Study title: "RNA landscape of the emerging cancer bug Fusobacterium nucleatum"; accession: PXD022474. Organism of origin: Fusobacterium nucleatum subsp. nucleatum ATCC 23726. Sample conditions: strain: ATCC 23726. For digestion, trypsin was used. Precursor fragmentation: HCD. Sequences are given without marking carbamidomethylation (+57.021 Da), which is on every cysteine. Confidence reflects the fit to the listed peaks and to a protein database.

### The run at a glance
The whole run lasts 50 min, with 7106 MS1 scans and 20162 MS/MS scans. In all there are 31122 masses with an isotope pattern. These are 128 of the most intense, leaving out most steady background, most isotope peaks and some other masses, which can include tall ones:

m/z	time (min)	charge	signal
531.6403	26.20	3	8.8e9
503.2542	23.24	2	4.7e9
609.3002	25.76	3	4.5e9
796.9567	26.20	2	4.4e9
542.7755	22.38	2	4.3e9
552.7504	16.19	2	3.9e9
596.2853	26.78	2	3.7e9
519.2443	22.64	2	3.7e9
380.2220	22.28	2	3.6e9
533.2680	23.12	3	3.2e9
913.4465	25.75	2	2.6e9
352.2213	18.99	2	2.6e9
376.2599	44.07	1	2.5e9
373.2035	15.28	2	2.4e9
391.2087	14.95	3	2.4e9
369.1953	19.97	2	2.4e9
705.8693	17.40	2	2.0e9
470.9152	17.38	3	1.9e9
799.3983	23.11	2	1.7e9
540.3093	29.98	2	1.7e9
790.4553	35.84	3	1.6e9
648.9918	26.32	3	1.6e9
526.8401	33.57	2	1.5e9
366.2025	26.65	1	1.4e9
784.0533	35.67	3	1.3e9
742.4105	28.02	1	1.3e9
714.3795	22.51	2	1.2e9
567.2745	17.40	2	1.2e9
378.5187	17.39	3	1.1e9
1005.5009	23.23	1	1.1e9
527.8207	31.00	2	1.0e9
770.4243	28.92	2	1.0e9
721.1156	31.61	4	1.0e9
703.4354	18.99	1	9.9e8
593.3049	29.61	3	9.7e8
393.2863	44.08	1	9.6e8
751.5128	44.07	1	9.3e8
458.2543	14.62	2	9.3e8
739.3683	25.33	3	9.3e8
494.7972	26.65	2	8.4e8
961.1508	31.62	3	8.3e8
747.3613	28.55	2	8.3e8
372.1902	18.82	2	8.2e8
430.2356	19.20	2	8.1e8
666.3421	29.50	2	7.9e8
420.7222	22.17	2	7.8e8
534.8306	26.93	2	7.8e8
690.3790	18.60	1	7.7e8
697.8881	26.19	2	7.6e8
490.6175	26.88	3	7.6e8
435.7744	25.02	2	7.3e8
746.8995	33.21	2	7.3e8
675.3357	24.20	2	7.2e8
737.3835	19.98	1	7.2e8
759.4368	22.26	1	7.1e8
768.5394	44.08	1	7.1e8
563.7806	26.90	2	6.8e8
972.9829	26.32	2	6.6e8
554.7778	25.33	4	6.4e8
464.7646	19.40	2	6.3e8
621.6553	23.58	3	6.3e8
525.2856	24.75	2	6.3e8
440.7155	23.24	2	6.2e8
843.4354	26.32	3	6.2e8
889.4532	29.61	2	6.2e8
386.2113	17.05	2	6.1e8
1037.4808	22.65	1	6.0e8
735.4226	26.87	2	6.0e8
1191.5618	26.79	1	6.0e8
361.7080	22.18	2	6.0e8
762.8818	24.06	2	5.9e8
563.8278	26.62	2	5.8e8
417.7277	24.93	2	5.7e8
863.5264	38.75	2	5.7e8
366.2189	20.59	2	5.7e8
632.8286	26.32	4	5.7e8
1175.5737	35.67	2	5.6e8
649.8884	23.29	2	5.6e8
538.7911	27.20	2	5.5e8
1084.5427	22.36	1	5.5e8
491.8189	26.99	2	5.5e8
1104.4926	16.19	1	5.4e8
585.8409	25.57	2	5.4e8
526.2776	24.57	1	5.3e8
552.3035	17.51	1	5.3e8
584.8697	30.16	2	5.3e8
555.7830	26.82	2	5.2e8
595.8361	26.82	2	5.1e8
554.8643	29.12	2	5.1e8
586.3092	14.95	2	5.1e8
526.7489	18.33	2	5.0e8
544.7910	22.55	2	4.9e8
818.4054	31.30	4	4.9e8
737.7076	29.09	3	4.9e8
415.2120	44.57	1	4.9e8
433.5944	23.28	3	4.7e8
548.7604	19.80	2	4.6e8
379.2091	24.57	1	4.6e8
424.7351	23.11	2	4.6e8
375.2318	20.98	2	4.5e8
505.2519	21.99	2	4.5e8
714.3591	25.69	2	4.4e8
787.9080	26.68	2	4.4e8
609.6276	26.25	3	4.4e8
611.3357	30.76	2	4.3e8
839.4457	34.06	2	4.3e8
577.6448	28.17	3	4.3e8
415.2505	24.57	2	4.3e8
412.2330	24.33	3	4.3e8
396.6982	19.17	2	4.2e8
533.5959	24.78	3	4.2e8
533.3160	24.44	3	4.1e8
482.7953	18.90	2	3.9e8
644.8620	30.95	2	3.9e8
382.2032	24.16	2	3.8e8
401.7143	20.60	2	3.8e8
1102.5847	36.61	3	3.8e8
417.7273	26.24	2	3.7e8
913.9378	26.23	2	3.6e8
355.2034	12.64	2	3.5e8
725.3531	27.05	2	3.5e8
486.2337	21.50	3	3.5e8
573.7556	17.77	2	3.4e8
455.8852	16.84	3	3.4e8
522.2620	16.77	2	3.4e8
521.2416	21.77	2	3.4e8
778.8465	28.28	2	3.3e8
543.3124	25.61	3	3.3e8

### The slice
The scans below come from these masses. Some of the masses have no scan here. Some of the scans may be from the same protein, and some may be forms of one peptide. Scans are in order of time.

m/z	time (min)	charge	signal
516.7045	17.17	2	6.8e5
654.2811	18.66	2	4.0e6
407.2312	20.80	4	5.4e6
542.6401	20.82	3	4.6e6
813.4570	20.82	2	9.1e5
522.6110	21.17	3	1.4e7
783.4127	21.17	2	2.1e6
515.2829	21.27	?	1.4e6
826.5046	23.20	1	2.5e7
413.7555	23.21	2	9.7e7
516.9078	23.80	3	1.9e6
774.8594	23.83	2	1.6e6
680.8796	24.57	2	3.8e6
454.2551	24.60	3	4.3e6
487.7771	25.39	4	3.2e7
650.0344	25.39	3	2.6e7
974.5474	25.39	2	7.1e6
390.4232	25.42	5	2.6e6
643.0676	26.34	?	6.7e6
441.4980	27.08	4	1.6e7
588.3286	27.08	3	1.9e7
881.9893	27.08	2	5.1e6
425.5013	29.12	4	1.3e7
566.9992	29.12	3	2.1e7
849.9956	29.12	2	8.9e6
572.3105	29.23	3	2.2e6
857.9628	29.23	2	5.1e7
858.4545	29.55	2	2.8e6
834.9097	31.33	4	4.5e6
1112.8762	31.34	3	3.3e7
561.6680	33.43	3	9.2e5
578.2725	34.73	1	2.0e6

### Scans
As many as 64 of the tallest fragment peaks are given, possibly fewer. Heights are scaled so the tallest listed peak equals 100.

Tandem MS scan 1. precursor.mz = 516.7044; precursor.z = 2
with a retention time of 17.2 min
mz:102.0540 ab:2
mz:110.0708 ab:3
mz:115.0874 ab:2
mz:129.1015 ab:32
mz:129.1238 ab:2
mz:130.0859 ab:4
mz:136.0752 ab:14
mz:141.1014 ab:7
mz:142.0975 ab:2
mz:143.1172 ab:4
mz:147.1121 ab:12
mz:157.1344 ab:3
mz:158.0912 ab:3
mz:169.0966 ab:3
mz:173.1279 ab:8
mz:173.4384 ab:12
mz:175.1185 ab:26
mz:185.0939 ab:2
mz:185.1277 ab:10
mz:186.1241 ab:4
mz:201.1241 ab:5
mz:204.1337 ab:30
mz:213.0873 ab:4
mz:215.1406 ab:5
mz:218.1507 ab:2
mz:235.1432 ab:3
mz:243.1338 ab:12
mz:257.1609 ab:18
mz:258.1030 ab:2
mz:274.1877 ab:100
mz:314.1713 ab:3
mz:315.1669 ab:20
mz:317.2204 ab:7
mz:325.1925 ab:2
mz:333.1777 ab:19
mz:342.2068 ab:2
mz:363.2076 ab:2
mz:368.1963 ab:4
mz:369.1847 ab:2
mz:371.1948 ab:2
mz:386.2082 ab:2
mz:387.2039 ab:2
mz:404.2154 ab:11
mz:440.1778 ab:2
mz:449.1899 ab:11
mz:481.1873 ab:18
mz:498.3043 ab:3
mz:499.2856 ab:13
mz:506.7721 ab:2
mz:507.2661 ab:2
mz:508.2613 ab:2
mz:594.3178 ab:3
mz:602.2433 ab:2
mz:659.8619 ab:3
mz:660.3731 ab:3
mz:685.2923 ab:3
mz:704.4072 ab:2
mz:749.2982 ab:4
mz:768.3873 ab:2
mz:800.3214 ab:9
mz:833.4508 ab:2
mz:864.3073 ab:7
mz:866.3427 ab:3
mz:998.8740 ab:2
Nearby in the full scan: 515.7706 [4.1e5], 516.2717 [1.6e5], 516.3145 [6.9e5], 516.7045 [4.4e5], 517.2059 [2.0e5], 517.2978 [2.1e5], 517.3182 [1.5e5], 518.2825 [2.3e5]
Ion assignments: 129.1015 is y1-H2O+, 481.1873 is y7++, 136.0752 is imm. Y, 147.1121 is y1+, 864.3073 is y6+, 141.1014 is a2+, 130.0859 is y1-NH3+, 169.0966 is b2+, 602.2433 is y4+, 102.0540 is imm. E
Top candidate: APDM[Oxidation]YM[Dioxidation]EK, low, 40%
Source protein: Fructose-1,6-bisphosphatase (glpX, D5RCD7), if the peptide is right

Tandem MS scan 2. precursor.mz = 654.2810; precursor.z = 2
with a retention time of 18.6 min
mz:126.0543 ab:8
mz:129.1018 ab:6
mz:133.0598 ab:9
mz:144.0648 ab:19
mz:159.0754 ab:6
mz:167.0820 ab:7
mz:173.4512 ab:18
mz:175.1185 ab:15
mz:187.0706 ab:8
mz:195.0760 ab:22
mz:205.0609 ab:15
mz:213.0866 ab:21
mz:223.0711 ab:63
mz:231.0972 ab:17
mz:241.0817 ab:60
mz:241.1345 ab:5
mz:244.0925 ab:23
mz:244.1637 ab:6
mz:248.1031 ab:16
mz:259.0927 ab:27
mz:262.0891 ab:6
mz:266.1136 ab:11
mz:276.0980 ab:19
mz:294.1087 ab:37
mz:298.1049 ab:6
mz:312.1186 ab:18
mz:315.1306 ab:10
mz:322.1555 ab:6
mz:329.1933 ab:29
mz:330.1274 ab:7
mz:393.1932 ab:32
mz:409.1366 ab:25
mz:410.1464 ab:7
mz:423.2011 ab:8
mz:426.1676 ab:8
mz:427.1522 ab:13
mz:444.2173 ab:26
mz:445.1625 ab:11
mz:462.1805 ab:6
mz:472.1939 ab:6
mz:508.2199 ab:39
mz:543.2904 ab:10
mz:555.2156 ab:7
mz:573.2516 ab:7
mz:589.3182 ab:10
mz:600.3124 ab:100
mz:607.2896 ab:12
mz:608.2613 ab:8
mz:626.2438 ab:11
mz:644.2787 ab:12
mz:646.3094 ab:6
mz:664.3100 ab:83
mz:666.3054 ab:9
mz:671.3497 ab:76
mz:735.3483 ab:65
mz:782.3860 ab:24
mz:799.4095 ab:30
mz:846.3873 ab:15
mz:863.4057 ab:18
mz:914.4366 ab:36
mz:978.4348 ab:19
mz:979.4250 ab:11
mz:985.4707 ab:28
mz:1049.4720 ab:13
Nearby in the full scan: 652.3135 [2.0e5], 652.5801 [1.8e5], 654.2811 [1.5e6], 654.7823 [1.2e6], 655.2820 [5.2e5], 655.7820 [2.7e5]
Ion assignments: 600.3124 is y6-CH4SO+, 664.3100 is y6+, 671.3497 is y7-CH4SO+, 735.3483 is y7+, 241.0817 is b2-H2O+, 508.2199 is y4+, 914.4366 is y9-CH4SO+, 393.1932 is y3+, 799.4095 is y8-CH4SO+, 329.1933 is y3-CH4SO+, 985.4707 is y10-CH4SO+, 259.0927 is b2+, 978.4348 is y9+, 144.0648 is a1+, 863.4057 is y8+, 312.1186 is b3-H2O+, 231.0972 is a2+, 175.1185 is y1+, 846.3873 is y8-NH3+, 1049.4720 is y10+, 427.1522 is b4-H2O+, 607.2896 is y5+, 445.1625 is b4+, 626.2438 is b6-H2O+, 543.2904 is y5-CH4SO+, 315.1306 is int(ADQ), 423.2011 is y8-H2O++, 330.1274 is b3+, 322.1555 is y2+
Top candidate: [Acetyl]-ESADQAGVDAM[Oxidation]R, medium, 80%
Source protein: Fructose-1,6-bisphosphatase (glpX, D5RCD7), if the peptide is right

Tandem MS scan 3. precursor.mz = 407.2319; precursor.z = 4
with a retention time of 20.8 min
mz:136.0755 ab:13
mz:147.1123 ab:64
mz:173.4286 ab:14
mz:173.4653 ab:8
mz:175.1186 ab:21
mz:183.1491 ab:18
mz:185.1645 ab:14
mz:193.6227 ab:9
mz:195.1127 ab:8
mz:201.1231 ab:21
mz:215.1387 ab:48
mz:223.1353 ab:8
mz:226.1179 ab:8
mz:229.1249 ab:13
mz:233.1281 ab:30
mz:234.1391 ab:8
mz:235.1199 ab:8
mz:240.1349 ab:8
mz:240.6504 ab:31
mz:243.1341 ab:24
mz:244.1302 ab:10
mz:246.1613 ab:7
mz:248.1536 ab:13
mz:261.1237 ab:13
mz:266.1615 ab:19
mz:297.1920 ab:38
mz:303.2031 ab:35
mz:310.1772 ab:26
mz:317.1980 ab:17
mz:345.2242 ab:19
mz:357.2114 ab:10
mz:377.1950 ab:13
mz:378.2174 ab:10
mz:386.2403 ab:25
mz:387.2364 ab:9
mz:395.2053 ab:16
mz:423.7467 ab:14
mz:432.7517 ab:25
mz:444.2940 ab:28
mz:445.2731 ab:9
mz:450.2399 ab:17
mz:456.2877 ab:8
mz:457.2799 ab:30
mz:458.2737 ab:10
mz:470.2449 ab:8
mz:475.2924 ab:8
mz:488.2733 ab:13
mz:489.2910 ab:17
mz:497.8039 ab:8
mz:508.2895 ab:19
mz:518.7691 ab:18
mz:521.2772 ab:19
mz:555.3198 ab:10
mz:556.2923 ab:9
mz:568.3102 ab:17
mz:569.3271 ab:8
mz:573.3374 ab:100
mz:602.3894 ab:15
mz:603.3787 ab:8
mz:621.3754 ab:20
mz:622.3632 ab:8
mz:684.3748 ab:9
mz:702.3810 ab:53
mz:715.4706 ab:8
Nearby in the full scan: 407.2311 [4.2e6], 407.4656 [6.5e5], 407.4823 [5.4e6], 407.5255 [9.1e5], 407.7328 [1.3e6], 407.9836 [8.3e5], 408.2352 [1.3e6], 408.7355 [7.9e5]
Ion assignments: 147.1123 is y1+, 303.2031 is y3+, 457.2799 is y5-CH4SO+, 386.2403 is y4-CH4SO+, 432.7517 is b7++, 621.3754 is b5+, 521.2772 is y5+, 508.2895 is b4+, 266.1615 is b2+, 450.2399 is y4+, 489.2910 is b8++, 395.2053 is b3+, 423.7467 is b7-H2O++, 248.1536 is b2-H2O+, 377.1950 is b3-H2O+, 357.2114 is int(IKD)
Top candidate: HKELIKDLQAM[Oxidation]GVK, high, 99%
Source protein: Fructose-1,6-bisphosphatase (glpX, D5RCD7)

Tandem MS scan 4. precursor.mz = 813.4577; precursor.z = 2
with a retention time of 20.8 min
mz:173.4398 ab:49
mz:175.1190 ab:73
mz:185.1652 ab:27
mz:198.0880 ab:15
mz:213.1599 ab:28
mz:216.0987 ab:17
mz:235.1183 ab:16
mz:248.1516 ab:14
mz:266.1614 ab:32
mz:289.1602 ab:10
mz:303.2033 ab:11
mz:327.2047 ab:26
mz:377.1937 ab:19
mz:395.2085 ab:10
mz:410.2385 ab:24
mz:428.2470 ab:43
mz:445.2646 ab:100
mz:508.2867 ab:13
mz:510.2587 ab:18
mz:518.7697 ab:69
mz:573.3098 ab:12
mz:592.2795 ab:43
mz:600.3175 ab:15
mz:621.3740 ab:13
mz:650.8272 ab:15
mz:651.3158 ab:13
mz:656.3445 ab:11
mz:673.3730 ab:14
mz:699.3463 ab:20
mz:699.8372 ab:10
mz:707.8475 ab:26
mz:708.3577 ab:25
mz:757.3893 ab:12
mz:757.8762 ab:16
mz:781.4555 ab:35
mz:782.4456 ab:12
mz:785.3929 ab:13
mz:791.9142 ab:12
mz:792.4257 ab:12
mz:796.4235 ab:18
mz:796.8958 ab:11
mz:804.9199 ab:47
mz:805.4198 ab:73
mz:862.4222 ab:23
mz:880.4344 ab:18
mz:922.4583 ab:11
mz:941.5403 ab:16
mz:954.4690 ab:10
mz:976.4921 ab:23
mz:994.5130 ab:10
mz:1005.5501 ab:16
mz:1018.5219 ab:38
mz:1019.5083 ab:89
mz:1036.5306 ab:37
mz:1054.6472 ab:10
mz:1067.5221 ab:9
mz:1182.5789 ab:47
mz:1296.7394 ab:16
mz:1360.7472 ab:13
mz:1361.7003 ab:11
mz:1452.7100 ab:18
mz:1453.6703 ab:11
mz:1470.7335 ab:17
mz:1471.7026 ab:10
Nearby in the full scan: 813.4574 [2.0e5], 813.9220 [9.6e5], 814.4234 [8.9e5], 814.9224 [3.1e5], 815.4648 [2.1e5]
Same neutral mass as scan 3, at another charge and at about the same time. Recurring here: scan 3's b2+, b3+, b4+, b5+ and y3+.
Ion assignments: 781.4555 is precursor-CH4SO++, 266.1614 is b2+, 377.1937 is b3-H2O+, 941.5403 is y9-CH4SO+, 1005.5501 is y9+, 248.1516 is b2-H2O+, 508.2867 is b4+, 621.3740 is b5+, 1360.7472 is y12+, 303.2033 is y3+, 395.2085 is b3+
Top candidate: HKELIKDLQAM[Oxidation]GVK, fairly high, 90%
Source protein: Fructose-1,6-bisphosphatase (glpX, D5RCD7)
Further peaks fit a co-eluting peptide: LVNTYPHELDGGRR (2+), giving 175.1190 is y1+, 213.1599 is b2+, 327.2047 is b3+, 445.2646 is y4+, 673.3730 is y6+, 954.4690 is b8+, 1036.5306 is y9+, 1182.5789 is b10+

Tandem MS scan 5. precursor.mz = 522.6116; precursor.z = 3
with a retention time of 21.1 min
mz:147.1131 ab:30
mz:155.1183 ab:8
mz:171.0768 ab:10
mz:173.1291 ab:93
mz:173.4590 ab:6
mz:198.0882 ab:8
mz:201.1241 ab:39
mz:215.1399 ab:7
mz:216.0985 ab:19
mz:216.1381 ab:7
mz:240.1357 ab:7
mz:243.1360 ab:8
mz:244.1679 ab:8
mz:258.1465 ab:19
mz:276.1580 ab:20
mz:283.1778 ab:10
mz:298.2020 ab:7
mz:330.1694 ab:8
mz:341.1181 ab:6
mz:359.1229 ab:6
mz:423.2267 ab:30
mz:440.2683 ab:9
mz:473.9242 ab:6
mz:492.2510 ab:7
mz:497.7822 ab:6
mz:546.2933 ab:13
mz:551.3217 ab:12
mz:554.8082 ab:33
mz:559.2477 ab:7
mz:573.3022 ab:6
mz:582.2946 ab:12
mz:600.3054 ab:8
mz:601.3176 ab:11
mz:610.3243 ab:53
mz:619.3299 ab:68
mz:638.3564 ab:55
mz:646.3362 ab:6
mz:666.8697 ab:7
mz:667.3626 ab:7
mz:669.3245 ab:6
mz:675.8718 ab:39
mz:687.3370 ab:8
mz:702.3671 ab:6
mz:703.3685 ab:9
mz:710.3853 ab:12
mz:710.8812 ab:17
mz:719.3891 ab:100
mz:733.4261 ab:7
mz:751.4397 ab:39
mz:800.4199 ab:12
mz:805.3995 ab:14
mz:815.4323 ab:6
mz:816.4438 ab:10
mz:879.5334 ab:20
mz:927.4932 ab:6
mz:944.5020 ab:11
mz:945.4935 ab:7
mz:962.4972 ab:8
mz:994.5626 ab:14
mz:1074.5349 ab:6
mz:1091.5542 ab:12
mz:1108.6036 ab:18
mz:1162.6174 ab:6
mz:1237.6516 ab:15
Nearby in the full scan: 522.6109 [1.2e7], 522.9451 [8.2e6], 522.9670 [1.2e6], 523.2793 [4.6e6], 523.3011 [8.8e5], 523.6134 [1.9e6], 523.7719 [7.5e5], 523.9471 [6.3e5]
Ion assignments: 719.3891 is y12++, 173.1291 is int(SL-CO), 619.3299 is y10++, 638.3564 is y5+, 610.3243 is y10-H2O++, 675.8718 is y11++, 201.1241 is int(SL), 751.4397 is y6+, 554.8082 is y9++, 147.1131 is y1+, 423.2267 is y3+, 879.5334 is y7+, 276.1580 is y2+, 216.0985 is b3+, 258.1465 is y2-H2O+, 1108.6036 is y9+, 710.8812 is y12-NH3++, 1237.6516 is y10+, 994.5626 is y8+, 546.2933 is y9-NH3++, 551.3217 is y4+, 710.3853 is y12-H2O++, 440.2683 is y7++, 198.0882 is b3-H2O+, 330.1694 is int(SLE), 243.1360 is int(LE), 667.3626 is y11-NH3++, 492.2510 is int(SKFE), 215.1399 is int(LE-CO), 733.4261 is y6-H2O+, 666.8697 is y11-H2O++, 497.7822 is y8++, 359.1229 is int(END)
Top candidate: GASLENDKISKFEK, high, 99%
Source protein: Fructose-1,6-bisphosphatase (glpX, D5RCD7)

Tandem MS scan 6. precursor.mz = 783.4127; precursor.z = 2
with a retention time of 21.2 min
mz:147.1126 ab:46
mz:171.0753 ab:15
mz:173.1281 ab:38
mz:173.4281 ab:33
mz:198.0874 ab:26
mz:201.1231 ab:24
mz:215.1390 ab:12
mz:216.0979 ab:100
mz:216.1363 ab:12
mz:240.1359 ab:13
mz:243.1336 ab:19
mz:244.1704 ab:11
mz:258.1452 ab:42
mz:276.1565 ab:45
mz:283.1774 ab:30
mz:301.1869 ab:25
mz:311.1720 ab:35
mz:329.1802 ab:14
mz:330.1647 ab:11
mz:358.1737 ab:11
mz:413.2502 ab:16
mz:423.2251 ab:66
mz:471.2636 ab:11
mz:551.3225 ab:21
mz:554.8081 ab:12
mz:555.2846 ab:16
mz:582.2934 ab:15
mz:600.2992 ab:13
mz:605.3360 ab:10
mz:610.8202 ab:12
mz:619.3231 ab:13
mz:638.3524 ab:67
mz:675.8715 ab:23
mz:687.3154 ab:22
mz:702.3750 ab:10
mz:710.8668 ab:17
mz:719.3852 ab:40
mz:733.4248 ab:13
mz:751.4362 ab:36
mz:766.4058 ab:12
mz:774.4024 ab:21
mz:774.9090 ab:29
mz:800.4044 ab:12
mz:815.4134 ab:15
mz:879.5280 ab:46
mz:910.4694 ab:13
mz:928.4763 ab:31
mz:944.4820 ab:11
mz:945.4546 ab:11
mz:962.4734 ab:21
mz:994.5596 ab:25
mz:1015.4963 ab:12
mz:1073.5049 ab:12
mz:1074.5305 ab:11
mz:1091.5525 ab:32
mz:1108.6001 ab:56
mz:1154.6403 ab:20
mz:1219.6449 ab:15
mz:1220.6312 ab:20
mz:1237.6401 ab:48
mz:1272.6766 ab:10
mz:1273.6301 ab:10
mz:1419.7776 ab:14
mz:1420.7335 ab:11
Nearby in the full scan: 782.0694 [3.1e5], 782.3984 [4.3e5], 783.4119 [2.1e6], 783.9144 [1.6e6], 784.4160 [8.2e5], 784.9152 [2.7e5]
Same neutral mass as scan 5, in a different charge state and at about the same time. Shared peaks include that scan's y7+, y8+, y9+, y9++, y10+, y10++, y11++ and y12++.
Ion assignments: 216.0979 is b3+, 638.3524 is y5+, 423.2251 is y3+, 1108.6001 is y9+, 1237.6401 is y10+, 147.1126 is y1+, 879.5280 is y7+, 276.1565 is y2+, 258.1452 is y2-H2O+, 719.3852 is y12++, 173.1281 is int(SL-CO), 751.4362 is y6+, 311.1720 is b4-H2O+, 928.4763 is b9+, 774.9090 is precursor-NH3++, 198.0874 is b3-H2O+, 994.5596 is y8+, 301.1869 is a4+, 201.1231 is int(SL), 675.8715 is y11++, 774.4024 is precursor-H2O++, 551.3225 is y4+, 1220.6312 is y10-NH3+, 243.1336 is int(LE), 710.8668 is y12-NH3++, 1219.6449 is y10-H2O+, 329.1802 is b4+, 619.3231 is y10++, 733.4248 is y6-H2O+, 910.4694 is b9-H2O+, 610.8202 is y10-NH3++, 216.1363 is int(SK), 554.8081 is y9++, 215.1390 is int(LE-CO), 1015.4963 is b10+, 330.1647 is int(SLE), 358.1737 is int(NDK), 1420.7335 is y12-NH3+, 1273.6301 is b12-NH3+, 1272.6766 is b12-H2O+
Top candidate: GASLENDKISKFEK, high, 99%
Source protein: Fructose-1,6-bisphosphatase (glpX, D5RCD7)

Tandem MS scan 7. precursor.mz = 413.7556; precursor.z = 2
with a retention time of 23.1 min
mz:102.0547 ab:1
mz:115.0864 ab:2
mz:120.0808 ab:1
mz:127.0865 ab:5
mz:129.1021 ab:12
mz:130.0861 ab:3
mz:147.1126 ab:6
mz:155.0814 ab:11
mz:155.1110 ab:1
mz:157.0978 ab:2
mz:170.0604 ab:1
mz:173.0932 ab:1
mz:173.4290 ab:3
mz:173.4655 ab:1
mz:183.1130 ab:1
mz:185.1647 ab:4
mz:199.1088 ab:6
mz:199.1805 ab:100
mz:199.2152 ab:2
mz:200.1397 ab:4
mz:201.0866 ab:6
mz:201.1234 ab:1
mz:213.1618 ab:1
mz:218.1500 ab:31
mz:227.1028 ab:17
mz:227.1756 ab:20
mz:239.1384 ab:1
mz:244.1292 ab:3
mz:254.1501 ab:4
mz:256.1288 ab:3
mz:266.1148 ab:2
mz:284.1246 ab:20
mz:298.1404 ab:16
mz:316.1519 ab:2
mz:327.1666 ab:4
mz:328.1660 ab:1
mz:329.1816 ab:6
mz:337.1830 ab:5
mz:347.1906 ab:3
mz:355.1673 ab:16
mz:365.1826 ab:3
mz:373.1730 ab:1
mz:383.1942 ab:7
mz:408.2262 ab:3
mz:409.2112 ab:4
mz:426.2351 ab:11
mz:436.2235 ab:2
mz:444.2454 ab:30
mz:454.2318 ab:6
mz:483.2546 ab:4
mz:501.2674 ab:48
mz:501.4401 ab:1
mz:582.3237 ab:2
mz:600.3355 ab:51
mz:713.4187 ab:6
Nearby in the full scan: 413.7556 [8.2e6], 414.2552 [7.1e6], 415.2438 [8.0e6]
Ion assignments: 199.1805 is a2+, 600.3355 is y6+, 501.2674 is y5+, 218.1500 is y2+, 444.2454 is y4+, 284.1246 is int(GPE), 227.1756 is b2+, 227.1028 is int(PE), 298.1404 is int(PEA), 129.1021 is y1-H2O+, 155.0814 is int(GP), 426.2351 is y4-H2O+, 383.1942 is int(VGPE), 147.1126 is y1+, 201.0866 is int(EA), 199.1088 is int(PE-CO), 713.4187 is y7+, 329.1816 is y3-H2O+, 127.0865 is int(GP-CO), 200.1397 is y2-H2O+, 185.1647 is int(IV-CO), 254.1501 is int(VGP), 483.2546 is y5-H2O+, 347.1906 is y3+, 130.0861 is y1-NH3+, 266.1148 is int(GPE-H2O), 582.3237 is y6-H2O+, 157.0978 is int(VG), 173.0932 is int(EA-CO), 201.1234 is y2-NH3+, 102.0547 is imm. E, 213.1618 is int(IV)
Top candidate: LIVGPEAK, high, 99%
Source protein: Fructose-1,6-bisphosphatase (glpX, D5RCD7)

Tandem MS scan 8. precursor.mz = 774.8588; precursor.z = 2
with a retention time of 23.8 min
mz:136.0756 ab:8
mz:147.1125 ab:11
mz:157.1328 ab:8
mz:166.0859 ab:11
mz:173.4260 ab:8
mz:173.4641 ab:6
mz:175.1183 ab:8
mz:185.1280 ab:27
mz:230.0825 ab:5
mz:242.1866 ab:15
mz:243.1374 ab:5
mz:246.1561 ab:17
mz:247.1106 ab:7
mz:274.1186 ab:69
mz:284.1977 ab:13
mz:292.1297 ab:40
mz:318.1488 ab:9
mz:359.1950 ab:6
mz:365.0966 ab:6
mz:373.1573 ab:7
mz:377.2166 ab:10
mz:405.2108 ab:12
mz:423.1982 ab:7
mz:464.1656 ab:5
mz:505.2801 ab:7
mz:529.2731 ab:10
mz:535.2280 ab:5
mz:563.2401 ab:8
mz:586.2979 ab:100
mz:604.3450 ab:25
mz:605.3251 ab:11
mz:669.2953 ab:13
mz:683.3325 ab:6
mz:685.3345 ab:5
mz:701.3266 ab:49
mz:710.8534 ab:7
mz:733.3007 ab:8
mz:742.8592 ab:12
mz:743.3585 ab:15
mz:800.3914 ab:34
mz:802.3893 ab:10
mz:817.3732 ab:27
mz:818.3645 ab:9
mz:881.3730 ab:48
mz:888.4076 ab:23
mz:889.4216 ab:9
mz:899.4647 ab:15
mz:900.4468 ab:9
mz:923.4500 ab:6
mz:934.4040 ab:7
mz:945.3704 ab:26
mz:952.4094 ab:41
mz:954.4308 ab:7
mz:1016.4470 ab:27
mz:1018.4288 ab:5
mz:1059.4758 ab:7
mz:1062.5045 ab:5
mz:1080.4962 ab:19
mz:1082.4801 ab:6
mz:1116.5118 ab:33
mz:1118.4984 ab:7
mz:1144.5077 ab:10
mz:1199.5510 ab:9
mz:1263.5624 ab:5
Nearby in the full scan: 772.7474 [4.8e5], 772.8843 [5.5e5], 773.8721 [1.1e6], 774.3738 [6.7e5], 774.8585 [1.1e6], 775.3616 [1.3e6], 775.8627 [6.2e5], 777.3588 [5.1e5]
Ion assignments: 274.1186 is b3-H2O+, 881.3730 is y7-CH4SO+, 952.4094 is y8-CH4SO+, 292.1297 is b3+, 945.3704 is y7+, 604.3450 is b6+, 899.4647 is b9-CH4SO+, 743.3585 is precursor-CH4SO++ isotope, 669.2953 is y5-CH4SO+, 742.8592 is precursor-CH4SO++, 405.2108 is b4+, 147.1125 is y1+, 1144.5077 is y9+, 377.2166 is a4+, 733.3007 is y5+, 136.0756 is imm. Y, 423.1982 is y3+, 359.1950 is y3-CH4SO+
Top candidate: GSFLKAPDM[Oxidation]YM[Oxidation]EK, high, 99%
Source protein: Fructose-1,6-bisphosphatase (glpX, D5RCD7)

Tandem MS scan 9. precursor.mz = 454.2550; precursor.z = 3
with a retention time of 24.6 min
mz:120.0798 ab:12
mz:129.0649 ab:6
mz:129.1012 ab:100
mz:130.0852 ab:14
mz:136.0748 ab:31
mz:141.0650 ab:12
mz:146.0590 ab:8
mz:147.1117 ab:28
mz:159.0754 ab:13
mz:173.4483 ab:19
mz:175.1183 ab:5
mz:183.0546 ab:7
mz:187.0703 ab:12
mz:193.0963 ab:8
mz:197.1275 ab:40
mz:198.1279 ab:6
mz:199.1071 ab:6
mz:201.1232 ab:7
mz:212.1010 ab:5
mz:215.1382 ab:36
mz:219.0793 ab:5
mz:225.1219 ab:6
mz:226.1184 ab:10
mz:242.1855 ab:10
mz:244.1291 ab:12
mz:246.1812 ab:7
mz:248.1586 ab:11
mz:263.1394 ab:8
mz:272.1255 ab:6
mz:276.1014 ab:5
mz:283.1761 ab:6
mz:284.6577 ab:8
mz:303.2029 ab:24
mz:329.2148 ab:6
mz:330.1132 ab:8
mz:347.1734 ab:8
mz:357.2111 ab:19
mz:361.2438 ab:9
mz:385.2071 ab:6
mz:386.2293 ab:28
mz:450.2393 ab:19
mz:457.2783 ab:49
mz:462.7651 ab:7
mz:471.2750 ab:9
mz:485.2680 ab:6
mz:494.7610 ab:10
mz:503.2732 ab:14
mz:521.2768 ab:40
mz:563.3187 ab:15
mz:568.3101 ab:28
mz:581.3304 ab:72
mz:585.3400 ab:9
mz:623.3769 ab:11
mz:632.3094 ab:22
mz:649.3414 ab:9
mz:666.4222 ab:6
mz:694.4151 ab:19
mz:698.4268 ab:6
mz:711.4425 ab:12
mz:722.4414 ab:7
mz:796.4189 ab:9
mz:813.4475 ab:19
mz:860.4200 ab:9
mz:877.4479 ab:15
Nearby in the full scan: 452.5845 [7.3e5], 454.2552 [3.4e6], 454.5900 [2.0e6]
Relative to scan 3, the neutral mass is about 265.16 Da lighter. The peaks in common include scan 3's y1+, y3+, y4+ and y5+.
Ion assignments: 129.1012 is y1-H2O+, 581.3304 is b5-H2O+, 457.2783 is y5-CH4SO+, 521.2768 is y5+, 215.1382 is a2+, 147.1117 is y1+, 303.2029 is y3+, 632.3094 is y6-NH3+, 813.4475 is y8-CH4SO+, 450.2393 is y4+, 694.4151 is b6-H2O+, 357.2111 is int(IKD), 877.4479 is y8+, 130.0852 is y1-NH3+, 503.2732 is y9++, 494.7610 is y9-NH3++, 585.3400 is y6-CH4SO+, 860.4200 is y8-NH3+, 471.2750 is y9-CH4SO++, 649.3414 is y6+, 246.1812 is y2+, 225.1219 is b2-H2O+, 276.1014 is int(AM[Oxidation]G)
Top candidate: ELIKDLQAM[Oxidation]GVK, high, 99%
Source protein: Fructose-1,6-bisphosphatase (glpX, D5RCD7)

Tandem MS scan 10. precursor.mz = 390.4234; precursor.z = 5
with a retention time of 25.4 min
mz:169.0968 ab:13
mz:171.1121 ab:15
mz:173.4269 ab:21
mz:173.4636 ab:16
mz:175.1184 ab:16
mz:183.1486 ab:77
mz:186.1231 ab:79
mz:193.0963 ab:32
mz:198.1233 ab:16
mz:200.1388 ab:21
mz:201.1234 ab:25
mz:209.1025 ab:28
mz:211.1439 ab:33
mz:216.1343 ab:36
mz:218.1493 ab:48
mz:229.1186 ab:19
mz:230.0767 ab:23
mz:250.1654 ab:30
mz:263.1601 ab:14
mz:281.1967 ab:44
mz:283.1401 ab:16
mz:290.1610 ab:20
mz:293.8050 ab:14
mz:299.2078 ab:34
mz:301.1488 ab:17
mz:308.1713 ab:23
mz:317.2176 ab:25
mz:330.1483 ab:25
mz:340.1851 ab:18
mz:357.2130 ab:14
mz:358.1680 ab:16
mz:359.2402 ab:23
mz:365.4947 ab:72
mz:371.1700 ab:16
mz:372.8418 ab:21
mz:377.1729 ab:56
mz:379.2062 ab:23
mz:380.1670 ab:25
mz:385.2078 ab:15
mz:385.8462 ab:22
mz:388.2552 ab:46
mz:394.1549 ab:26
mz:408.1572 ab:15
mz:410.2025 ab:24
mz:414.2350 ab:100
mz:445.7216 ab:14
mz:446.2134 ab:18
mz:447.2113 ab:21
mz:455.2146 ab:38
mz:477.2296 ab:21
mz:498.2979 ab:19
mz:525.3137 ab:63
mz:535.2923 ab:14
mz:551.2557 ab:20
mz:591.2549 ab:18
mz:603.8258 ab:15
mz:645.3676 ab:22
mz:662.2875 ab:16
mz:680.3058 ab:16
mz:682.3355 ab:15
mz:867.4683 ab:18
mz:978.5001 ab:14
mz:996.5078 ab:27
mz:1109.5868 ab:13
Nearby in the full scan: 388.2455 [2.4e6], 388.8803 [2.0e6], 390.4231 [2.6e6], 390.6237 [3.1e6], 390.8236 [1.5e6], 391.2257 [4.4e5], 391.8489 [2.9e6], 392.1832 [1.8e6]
Ion assignments: 414.2350 is b4+, 186.1231 is b2+, 525.3137 is y5+, 218.1493 is y2+, 388.2552 is y4+, 281.1967 is b3-H2O+, 455.2146 is int(PLED), 299.2078 is b3+, 996.5078 is y9+, 317.2176 is y3+, 201.1234 is y2-NH3+, 308.1713 is int(HAV), 379.2062 is int(HAVA), 200.1388 is y2-H2O+, 867.4683 is y8+, 340.1851 is int(PLE), 603.8258 is y11++, 682.3355 is int(PLEDNI), 263.1601 is y5++, 978.5001 is y9-H2O+, 357.2130 is int(KID), 169.0968 is b2-NH3+, 1109.5868 is y10+
Top candidate: GKIDLSKPLEDNIHAVAK, high, 99%
Source protein: Fructose-1,6-bisphosphatase (glpX, D5RCD7)

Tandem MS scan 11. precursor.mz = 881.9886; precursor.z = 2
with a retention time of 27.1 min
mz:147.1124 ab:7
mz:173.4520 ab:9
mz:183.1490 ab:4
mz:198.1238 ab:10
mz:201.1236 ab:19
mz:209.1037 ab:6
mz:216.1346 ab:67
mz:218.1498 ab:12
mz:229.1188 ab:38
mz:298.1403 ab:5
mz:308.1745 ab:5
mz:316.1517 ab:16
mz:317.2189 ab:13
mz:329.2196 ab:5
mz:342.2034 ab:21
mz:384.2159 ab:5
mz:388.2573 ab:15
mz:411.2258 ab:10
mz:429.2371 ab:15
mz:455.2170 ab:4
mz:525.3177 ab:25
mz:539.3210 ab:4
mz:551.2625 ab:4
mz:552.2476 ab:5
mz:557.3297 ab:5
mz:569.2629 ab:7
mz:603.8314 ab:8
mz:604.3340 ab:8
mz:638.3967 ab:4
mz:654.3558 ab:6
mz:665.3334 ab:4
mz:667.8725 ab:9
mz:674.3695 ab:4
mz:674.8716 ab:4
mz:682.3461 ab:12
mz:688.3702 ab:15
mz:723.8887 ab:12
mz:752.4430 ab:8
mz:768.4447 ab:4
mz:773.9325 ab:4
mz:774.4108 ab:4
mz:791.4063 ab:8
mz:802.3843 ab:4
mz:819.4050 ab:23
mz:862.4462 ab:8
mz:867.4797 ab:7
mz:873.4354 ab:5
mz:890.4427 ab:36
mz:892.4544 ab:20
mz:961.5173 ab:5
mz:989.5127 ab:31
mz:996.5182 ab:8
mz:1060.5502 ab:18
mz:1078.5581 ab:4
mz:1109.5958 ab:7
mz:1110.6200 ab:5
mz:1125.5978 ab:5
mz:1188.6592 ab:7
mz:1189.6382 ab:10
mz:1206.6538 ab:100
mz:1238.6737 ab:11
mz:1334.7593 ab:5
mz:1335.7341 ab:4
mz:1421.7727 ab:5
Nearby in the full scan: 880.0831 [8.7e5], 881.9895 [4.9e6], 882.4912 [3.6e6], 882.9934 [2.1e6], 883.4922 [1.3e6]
Compared with scan 10, this peptide measures about 185.12 Da lighter. The peaks in common include that scan's y2+, y3+, y4+, y5+, y8+, y9+, y10+ and y11++. Shifted by that mass: scan 10's b4+ to 229.1188 (b2+ here).
Ion assignments: 1206.6538 is y11+, 216.1346 is int(SK), 229.1188 is b2+, 525.3177 is y5+, 342.2034 is b3+, 201.1236 is a2+, 316.1517 is int(DLS), 688.3702 is b12++, 429.2371 is b4+, 388.2573 is y4+, 317.2189 is y3+, 218.1498 is y2+, 682.3461 is int(PLEDNI), 723.8887 is b13++, 1238.6737 is b11+, 411.2258 is b4-H2O+, 1189.6382 is y11-NH3+, 198.1238 is int(SK-H2O), 667.8725 is y12++, 604.3340 is y11++ isotope, 996.5182 is y9+, 603.8314 is y11++, 752.4430 is y7+, 147.1124 is y1+, 867.4797 is y8+, 1188.6592 is y11-H2O+, 1109.5958 is y10+, 569.2629 is int(PLEDN), 209.1037 is int(HA), 298.1403 is int(DLS-H2O), 1125.5978 is b10+, 1421.7727 is y13+, 1334.7593 is y12+, 329.2196 is int(LSK), 308.1745 is int(HAV), 557.3297 is b5+, 638.3967 is y6+, 455.2170 is int(PLED), 539.3210 is b5-H2O+
Top candidate: IDLSKPLEDNIHAVAK, high, 99%
Source protein: Fructose-1,6-bisphosphatase (glpX, D5RCD7)

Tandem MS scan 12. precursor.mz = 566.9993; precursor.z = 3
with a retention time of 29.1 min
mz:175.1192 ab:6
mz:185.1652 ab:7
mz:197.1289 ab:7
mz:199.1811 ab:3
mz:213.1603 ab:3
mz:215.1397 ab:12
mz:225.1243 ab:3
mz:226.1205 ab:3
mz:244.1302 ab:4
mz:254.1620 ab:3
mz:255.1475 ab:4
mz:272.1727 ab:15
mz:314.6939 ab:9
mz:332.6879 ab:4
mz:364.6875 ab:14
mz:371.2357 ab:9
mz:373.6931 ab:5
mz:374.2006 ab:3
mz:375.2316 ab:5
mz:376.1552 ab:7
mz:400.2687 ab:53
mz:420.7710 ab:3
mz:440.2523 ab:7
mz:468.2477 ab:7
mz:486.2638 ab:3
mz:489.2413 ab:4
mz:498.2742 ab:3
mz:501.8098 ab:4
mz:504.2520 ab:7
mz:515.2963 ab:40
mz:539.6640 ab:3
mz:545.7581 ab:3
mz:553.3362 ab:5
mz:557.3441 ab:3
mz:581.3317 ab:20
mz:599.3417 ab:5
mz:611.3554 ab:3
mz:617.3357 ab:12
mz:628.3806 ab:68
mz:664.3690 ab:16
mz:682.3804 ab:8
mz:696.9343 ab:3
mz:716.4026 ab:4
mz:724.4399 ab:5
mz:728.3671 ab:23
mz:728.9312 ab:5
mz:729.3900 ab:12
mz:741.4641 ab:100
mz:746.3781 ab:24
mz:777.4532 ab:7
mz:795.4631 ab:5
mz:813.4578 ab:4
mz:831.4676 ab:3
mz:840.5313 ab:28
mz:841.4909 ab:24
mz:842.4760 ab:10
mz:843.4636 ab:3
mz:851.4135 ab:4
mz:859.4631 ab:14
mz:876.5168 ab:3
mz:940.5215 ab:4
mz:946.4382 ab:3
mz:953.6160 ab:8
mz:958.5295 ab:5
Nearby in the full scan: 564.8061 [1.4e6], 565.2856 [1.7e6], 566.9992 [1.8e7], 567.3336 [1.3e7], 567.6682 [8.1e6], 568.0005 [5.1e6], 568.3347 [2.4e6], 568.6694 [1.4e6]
Ion assignments: 741.4641 is y6+, 628.3806 is y5+, 400.2687 is y3+, 515.2963 is y4+, 840.5313 is y7+, 746.3781 is b6+, 728.3671 is b6-H2O+, 581.3317 is b5-H2O+, 272.1727 is y2+, 364.6875 is b6-H2O++, 859.4631 is b7+, 215.1397 is a2+, 314.6939 is y5++, 953.6160 is y8+, 682.3804 is b6-CH4SO+, 376.1552 is int(DLM[Oxidation]), 504.2520 is int(KDLM[Oxidation]), 468.2477 is b4-H2O+, 185.1652 is int(IV-CO), 175.1192 is y1+, 599.3417 is b5+, 728.9312 is y12++, 373.6931 is b6++, 724.4399 is y6-NH3+, 795.4631 is b7-CH4SO+, 958.5295 is b8+, 940.5215 is b8-H2O+, 255.1475 is y2-NH3+, 244.1302 is int(KD), 489.2413 is int(DLM[Oxidation]I), 225.1243 is b2-H2O+, 611.3554 is y5-NH3+, 254.1620 is y2-H2O+, 696.9343 is y12-CH4SO++, 213.1603 is int(IV), 498.2742 is y4-NH3+, 831.4676 is a7+, 420.7710 is y7++
Top candidate: ELKDLM[Oxidation]IVILDKPR, high, 99%
Source protein: Fructose-1,6-bisphosphatase (glpX, D5RCD7)

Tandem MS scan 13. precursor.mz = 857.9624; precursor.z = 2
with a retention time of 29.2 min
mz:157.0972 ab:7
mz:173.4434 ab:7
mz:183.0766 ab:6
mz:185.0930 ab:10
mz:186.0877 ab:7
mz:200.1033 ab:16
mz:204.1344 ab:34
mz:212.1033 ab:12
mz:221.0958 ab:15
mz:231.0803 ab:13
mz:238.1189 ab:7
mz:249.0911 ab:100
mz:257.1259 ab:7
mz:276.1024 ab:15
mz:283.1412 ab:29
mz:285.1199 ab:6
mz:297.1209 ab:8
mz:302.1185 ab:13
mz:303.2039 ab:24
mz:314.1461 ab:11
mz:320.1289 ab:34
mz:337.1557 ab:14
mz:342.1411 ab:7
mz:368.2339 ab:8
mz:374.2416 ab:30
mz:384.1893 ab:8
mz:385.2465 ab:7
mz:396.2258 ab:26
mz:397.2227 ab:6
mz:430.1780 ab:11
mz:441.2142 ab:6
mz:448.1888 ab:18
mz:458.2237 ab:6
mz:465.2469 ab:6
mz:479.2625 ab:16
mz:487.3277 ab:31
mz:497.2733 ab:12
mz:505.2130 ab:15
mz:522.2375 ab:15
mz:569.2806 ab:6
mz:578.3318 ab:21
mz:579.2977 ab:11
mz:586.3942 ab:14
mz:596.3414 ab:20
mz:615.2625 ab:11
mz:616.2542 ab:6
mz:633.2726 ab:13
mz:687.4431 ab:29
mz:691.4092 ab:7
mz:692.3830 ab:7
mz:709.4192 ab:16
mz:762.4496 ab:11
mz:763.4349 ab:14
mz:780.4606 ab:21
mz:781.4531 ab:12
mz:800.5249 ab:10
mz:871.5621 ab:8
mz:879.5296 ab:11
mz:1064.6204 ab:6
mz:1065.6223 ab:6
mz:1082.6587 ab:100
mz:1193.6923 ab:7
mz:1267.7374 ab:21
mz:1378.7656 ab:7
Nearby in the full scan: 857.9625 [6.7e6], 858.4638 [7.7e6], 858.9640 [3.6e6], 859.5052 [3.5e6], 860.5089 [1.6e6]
Ion assignments: 1082.6587 is y11+, 249.0911 is b2+, 204.1344 is y2+, 320.1289 is b3+, 487.3277 is y5+, 374.2416 is y4+, 687.4431 is y7+, 283.1412 is int(GQP), 396.2258 is int(PNAI), 303.2039 is y3+, 1267.7374 is y13+, 596.3414 is int(PNAITV), 448.1888 is b4+, 200.1033 is int(AQ), 505.2130 is b5+, 221.0958 is a2+, 586.3942 is y6+, 633.2726 is b6+, 231.0803 is b2-H2O+, 302.1185 is b3-H2O+, 497.2733 is int(PNAIT), 212.1033 is int(PN), 314.1461 is int(QGQ), 430.1780 is b4-H2O+, 615.2625 is b6-H2O+, 800.5249 is y8+, 185.0930 is b2-CH4SO+, 384.1893 is b4-CH4SO+, 871.5621 is y9+, 385.2465 is int(AITV), 1378.7656 is y14-NH3+, 186.0877 is int(QG), 1193.6923 is y12-NH3+, 257.1259 is int(AQG), 157.0972 is int(VG), 1065.6223 is y11-NH3+, 441.2142 is b5-CH4SO+
Top candidate: M[Oxidation]TAQGQPNAITVLAVGK, high, 99%
Source protein: Fructose-1,6-bisphosphatase (glpX, D5RCD7)

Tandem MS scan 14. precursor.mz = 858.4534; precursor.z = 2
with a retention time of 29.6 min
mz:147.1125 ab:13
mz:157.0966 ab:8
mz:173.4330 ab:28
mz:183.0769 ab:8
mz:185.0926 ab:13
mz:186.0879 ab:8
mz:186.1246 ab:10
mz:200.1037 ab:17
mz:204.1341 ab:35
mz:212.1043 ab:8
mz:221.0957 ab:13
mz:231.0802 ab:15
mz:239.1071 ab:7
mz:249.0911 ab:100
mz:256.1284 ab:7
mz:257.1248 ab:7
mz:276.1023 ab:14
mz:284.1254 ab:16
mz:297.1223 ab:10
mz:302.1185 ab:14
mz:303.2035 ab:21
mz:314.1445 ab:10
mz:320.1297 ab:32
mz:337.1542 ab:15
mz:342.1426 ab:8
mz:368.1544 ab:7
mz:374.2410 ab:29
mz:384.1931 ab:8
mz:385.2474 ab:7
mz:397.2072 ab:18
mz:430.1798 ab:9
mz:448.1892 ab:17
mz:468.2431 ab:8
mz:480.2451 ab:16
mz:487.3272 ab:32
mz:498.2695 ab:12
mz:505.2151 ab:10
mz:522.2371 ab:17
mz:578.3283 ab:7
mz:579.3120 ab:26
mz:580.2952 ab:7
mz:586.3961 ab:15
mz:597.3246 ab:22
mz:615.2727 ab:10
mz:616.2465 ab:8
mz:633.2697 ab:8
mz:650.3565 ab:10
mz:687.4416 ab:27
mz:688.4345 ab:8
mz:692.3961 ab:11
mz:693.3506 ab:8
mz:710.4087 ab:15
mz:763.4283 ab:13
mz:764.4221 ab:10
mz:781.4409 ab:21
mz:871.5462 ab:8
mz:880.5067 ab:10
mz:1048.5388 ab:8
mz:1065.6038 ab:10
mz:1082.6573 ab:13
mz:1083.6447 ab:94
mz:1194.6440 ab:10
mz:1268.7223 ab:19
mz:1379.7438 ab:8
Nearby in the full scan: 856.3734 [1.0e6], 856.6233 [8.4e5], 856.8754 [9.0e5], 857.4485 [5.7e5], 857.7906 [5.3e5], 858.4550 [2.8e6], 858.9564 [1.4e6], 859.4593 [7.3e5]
Against scan 13, this peptide measures about 0.98 Da heavier. The peaks in common include scan 13's b6+, y2+, y3+, y4+, y5+, y6+, y7+ and y9+. Shifted by that mass: that scan's y11+ to 1083.6447, y13+ to 1268.7223.
Ion assignments: 249.0911 is b2+, 1083.6447 is y11+, 204.1341 is y2+, 487.3272 is y5+, 320.1297 is b3+, 374.2410 is y4+, 687.4416 is y7+, 597.3246 is int(PN[Deamidated]AITV), 303.2035 is y3+, 1268.7223 is y13+, 397.2072 is int(PN[Deamidated]AI), 448.1892 is b4+, 200.1037 is int(AQ), 284.1254 is int(PN[Deamidated]A), 231.0802 is b2-H2O+, 586.3961 is y6+, 302.1185 is b3-H2O+, 221.0957 is a2+, 147.1125 is y1+, 185.0926 is b2-CH4SO+, 314.1445 is int(QGQ), 186.1246 is y2-H2O+, 505.2151 is b5+, 430.1798 is b4-H2O+, 616.2465 is b6-NH3+, 1379.7438 is y14-NH3+, 186.0879 is int(QG), 157.0966 is int(VG), 633.2697 is b6+, 871.5462 is y9+, 385.2474 is int(AITV), 256.1284 is b3-CH4SO+, 257.1248 is int(AQG)
Top candidate: M[Oxidation]TAQGQPN[Deamidated]AITVLAVGK, fairly high, 95%
Source protein: Fructose-1,6-bisphosphatase (glpX, D5RCD7)

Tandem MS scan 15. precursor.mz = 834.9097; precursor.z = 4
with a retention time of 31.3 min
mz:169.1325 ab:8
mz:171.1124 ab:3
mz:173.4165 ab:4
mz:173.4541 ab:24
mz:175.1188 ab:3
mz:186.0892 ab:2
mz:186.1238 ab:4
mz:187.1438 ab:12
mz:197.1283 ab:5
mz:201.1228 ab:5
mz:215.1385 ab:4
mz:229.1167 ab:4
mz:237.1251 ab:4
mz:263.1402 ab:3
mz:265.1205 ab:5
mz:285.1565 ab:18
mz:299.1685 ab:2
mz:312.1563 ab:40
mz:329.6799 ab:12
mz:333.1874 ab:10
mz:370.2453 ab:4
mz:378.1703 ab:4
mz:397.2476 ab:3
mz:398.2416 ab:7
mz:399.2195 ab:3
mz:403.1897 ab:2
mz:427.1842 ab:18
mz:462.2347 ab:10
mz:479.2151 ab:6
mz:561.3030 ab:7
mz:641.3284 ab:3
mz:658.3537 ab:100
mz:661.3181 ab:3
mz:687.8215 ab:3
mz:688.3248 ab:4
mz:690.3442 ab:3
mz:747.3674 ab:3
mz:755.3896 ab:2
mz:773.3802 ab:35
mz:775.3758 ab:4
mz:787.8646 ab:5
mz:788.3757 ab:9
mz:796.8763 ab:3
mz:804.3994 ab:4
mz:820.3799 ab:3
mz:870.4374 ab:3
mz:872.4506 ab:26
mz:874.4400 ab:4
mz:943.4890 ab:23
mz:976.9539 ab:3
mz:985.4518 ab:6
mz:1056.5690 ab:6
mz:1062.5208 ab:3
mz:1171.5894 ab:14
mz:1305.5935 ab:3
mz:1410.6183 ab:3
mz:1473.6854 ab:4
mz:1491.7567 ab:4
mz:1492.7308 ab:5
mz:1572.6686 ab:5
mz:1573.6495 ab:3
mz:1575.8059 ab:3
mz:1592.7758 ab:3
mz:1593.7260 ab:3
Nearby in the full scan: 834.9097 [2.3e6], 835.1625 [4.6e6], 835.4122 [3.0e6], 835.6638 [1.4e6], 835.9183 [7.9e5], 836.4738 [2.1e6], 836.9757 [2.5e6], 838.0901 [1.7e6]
Ion assignments: 658.3537 is y6+, 312.1563 is int(VDP), 773.3802 is y7+, 872.4506 is y8+, 943.4890 is y9+, 285.1565 is b3+, 427.1842 is int(DPVD), 1171.5894 is y11+, 329.6799 is y6++, 462.2347 is y4+, 333.1874 is y3+, 788.3757 is b14-NH3++, 169.1325 is int(PV-CO), 398.2416 is b4+, 561.3030 is b5+, 1056.5690 is y10+, 479.2151 is int(TYVD), 985.4518 is b17++, 787.8646 is b14-H2O++, 265.1205 is int(TY), 201.1228 is int(VT), 197.1283 is int(PV), 237.1251 is int(TY-CO), 804.3994 is b7+, 370.2453 is a4+, 688.3248 is b12-H2O++ isotope, 1473.6854 is b13-H2O+, 229.1167 is int(DI), 1305.5935 is b11+, 263.1402 is int(YV), 641.3284 is y6-NH3+, 796.8763 is b14++, 175.1188 is y1+, 171.1124 is int(AV), 687.8215 is b12-H2O++, 976.9539 is b17-NH3++, 186.0892 is int(GQ)
Top candidate: VGQIYNEEEKDSVTYVDPVDIAVDPVEGTR, high, 99%
Source protein: Fructose-1,6-bisphosphatase (glpX, D5RCD7)

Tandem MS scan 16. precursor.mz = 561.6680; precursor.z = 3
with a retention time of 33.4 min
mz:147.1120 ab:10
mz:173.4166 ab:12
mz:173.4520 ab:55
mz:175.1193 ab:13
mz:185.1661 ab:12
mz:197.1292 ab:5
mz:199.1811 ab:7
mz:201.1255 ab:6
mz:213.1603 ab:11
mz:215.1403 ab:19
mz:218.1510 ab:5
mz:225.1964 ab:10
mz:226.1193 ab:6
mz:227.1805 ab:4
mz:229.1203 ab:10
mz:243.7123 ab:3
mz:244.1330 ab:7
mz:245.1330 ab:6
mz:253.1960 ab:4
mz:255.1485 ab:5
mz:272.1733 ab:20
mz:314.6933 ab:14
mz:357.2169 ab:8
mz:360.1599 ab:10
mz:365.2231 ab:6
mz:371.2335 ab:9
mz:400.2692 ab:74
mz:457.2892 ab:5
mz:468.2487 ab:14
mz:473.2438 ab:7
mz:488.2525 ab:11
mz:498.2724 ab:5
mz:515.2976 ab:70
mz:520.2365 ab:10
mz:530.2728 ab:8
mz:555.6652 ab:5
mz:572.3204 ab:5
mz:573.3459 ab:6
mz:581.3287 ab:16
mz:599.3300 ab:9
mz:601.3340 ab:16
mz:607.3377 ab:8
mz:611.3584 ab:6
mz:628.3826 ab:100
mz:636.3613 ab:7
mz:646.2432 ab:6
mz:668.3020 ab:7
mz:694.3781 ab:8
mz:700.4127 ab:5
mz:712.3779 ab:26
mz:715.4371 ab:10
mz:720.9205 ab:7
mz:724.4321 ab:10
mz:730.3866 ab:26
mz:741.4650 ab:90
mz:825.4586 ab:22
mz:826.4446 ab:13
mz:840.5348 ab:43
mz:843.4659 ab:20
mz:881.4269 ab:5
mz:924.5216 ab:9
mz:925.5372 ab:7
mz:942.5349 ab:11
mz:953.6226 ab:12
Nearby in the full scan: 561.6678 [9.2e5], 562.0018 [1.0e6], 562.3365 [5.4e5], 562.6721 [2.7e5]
Relative to scan 12, the neutral mass is about 15.99 Da lighter. Shared peaks include that scan's y2+, y3+, y4+, y5+, y5++, y6+, y7+ and y8+. Shifted by that mass: that scan's b6+ to 730.3866, b7+ to 843.4659, b8+ to 942.5349.
Ion assignments: 628.3826 is y5+, 741.4650 is y6+, 400.2692 is y3+, 515.2976 is y4+, 840.5348 is y7+, 730.3866 is b6+, 712.3779 is b6-H2O+, 825.4586 is b7-H2O+, 272.1733 is y2+, 843.4659 is b7+, 215.1403 is a2+, 581.3287 is b5-H2O+, 468.2487 is b4-H2O+, 314.6933 is y5++, 826.4446 is b7-NH3+, 175.1193 is y1+, 953.6226 is y8+, 185.1661 is int(IV-CO), 942.5349 is b8+, 213.1603 is int(IV), 488.2525 is int(KDLM), 229.1203 is int(DL), 360.1599 is int(DLM), 724.4321 is y6-NH3+, 924.5216 is b8-H2O+, 371.2335 is b3+, 357.2169 is int(LKD), 473.2438 is int(DLMI), 244.1330 is int(KD), 245.1330 is int(LM), 201.1255 is int(DL-CO), 611.3584 is y5-NH3+, 498.2724 is y4-NH3+, 255.1485 is y2-NH3+, 555.6652 is precursor-H2O+++, 457.2892 is int(LMIV)
Top candidate: ELKDLMIVILDKPR, high, 99%
Source protein: Fructose-1,6-bisphosphatase (glpX, D5RCD7)

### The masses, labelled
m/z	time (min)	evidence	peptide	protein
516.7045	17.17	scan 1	APDM[Oxidation]YM[Dioxidation]EK (only a guess)	glpX, if the peptide is right
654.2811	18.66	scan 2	[Acetyl]-ESADQAGVDAM[Oxidation]R (uncertain)	glpX, if the peptide is right
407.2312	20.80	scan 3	HKELIKDLQAM[Oxidation]GVK	glpX
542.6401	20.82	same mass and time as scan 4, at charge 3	HKELIKDLQAM[Oxidation]GVK	glpX
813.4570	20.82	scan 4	HKELIKDLQAM[Oxidation]GVK	glpX
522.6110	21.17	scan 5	GASLENDKISKFEK	glpX
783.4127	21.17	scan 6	GASLENDKISKFEK	glpX
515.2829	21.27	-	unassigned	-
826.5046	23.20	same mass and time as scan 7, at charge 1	LIVGPEAK	glpX
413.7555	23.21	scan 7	LIVGPEAK	glpX
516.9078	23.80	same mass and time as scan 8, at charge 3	GSFLKAPDM[Oxidation]YM[Oxidation]EK	glpX
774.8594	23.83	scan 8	GSFLKAPDM[Oxidation]YM[Oxidation]EK	glpX
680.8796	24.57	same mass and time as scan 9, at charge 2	ELIKDLQAM[Oxidation]GVK	glpX
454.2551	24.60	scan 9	ELIKDLQAM[Oxidation]GVK	glpX
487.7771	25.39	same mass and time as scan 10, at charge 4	GKIDLSKPLEDNIHAVAK	glpX
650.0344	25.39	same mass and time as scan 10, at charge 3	GKIDLSKPLEDNIHAVAK	glpX
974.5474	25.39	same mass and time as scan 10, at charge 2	GKIDLSKPLEDNIHAVAK	glpX
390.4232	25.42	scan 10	GKIDLSKPLEDNIHAVAK	glpX
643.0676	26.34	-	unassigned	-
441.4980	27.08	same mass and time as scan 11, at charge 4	IDLSKPLEDNIHAVAK	glpX
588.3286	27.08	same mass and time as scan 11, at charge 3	IDLSKPLEDNIHAVAK	glpX
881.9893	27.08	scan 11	IDLSKPLEDNIHAVAK	glpX
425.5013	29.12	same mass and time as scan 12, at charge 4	ELKDLM[Oxidation]IVILDKPR	glpX
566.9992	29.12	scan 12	ELKDLM[Oxidation]IVILDKPR	glpX
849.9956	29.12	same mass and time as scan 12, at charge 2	ELKDLM[Oxidation]IVILDKPR	glpX
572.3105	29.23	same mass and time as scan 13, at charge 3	M[Oxidation]TAQGQPNAITVLAVGK	glpX
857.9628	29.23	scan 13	M[Oxidation]TAQGQPNAITVLAVGK	glpX
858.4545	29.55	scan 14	M[Oxidation]TAQGQPN[Deamidated]AITVLAVGK	glpX
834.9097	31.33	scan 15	VGQIYNEEEKDSVTYVDPVDIAVDPVEGTR	glpX
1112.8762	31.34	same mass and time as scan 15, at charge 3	VGQIYNEEEKDSVTYVDPVDIAVDPVEGTR	glpX
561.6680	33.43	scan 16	ELKDLMIVILDKPR	glpX
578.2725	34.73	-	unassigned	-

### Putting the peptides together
- Scans 3, 4, 5, 6, 7, 8, 9, 10, 11, 12, 13, 14, 15 and 16: 10 peptides of Fructose-1,6-bisphosphatase (glpX, D5RCD7). These scans cover residues 72-118, 120-158, 163-190 and 250-263 of its 346 residues. Scans 1 and 2 may belong here too.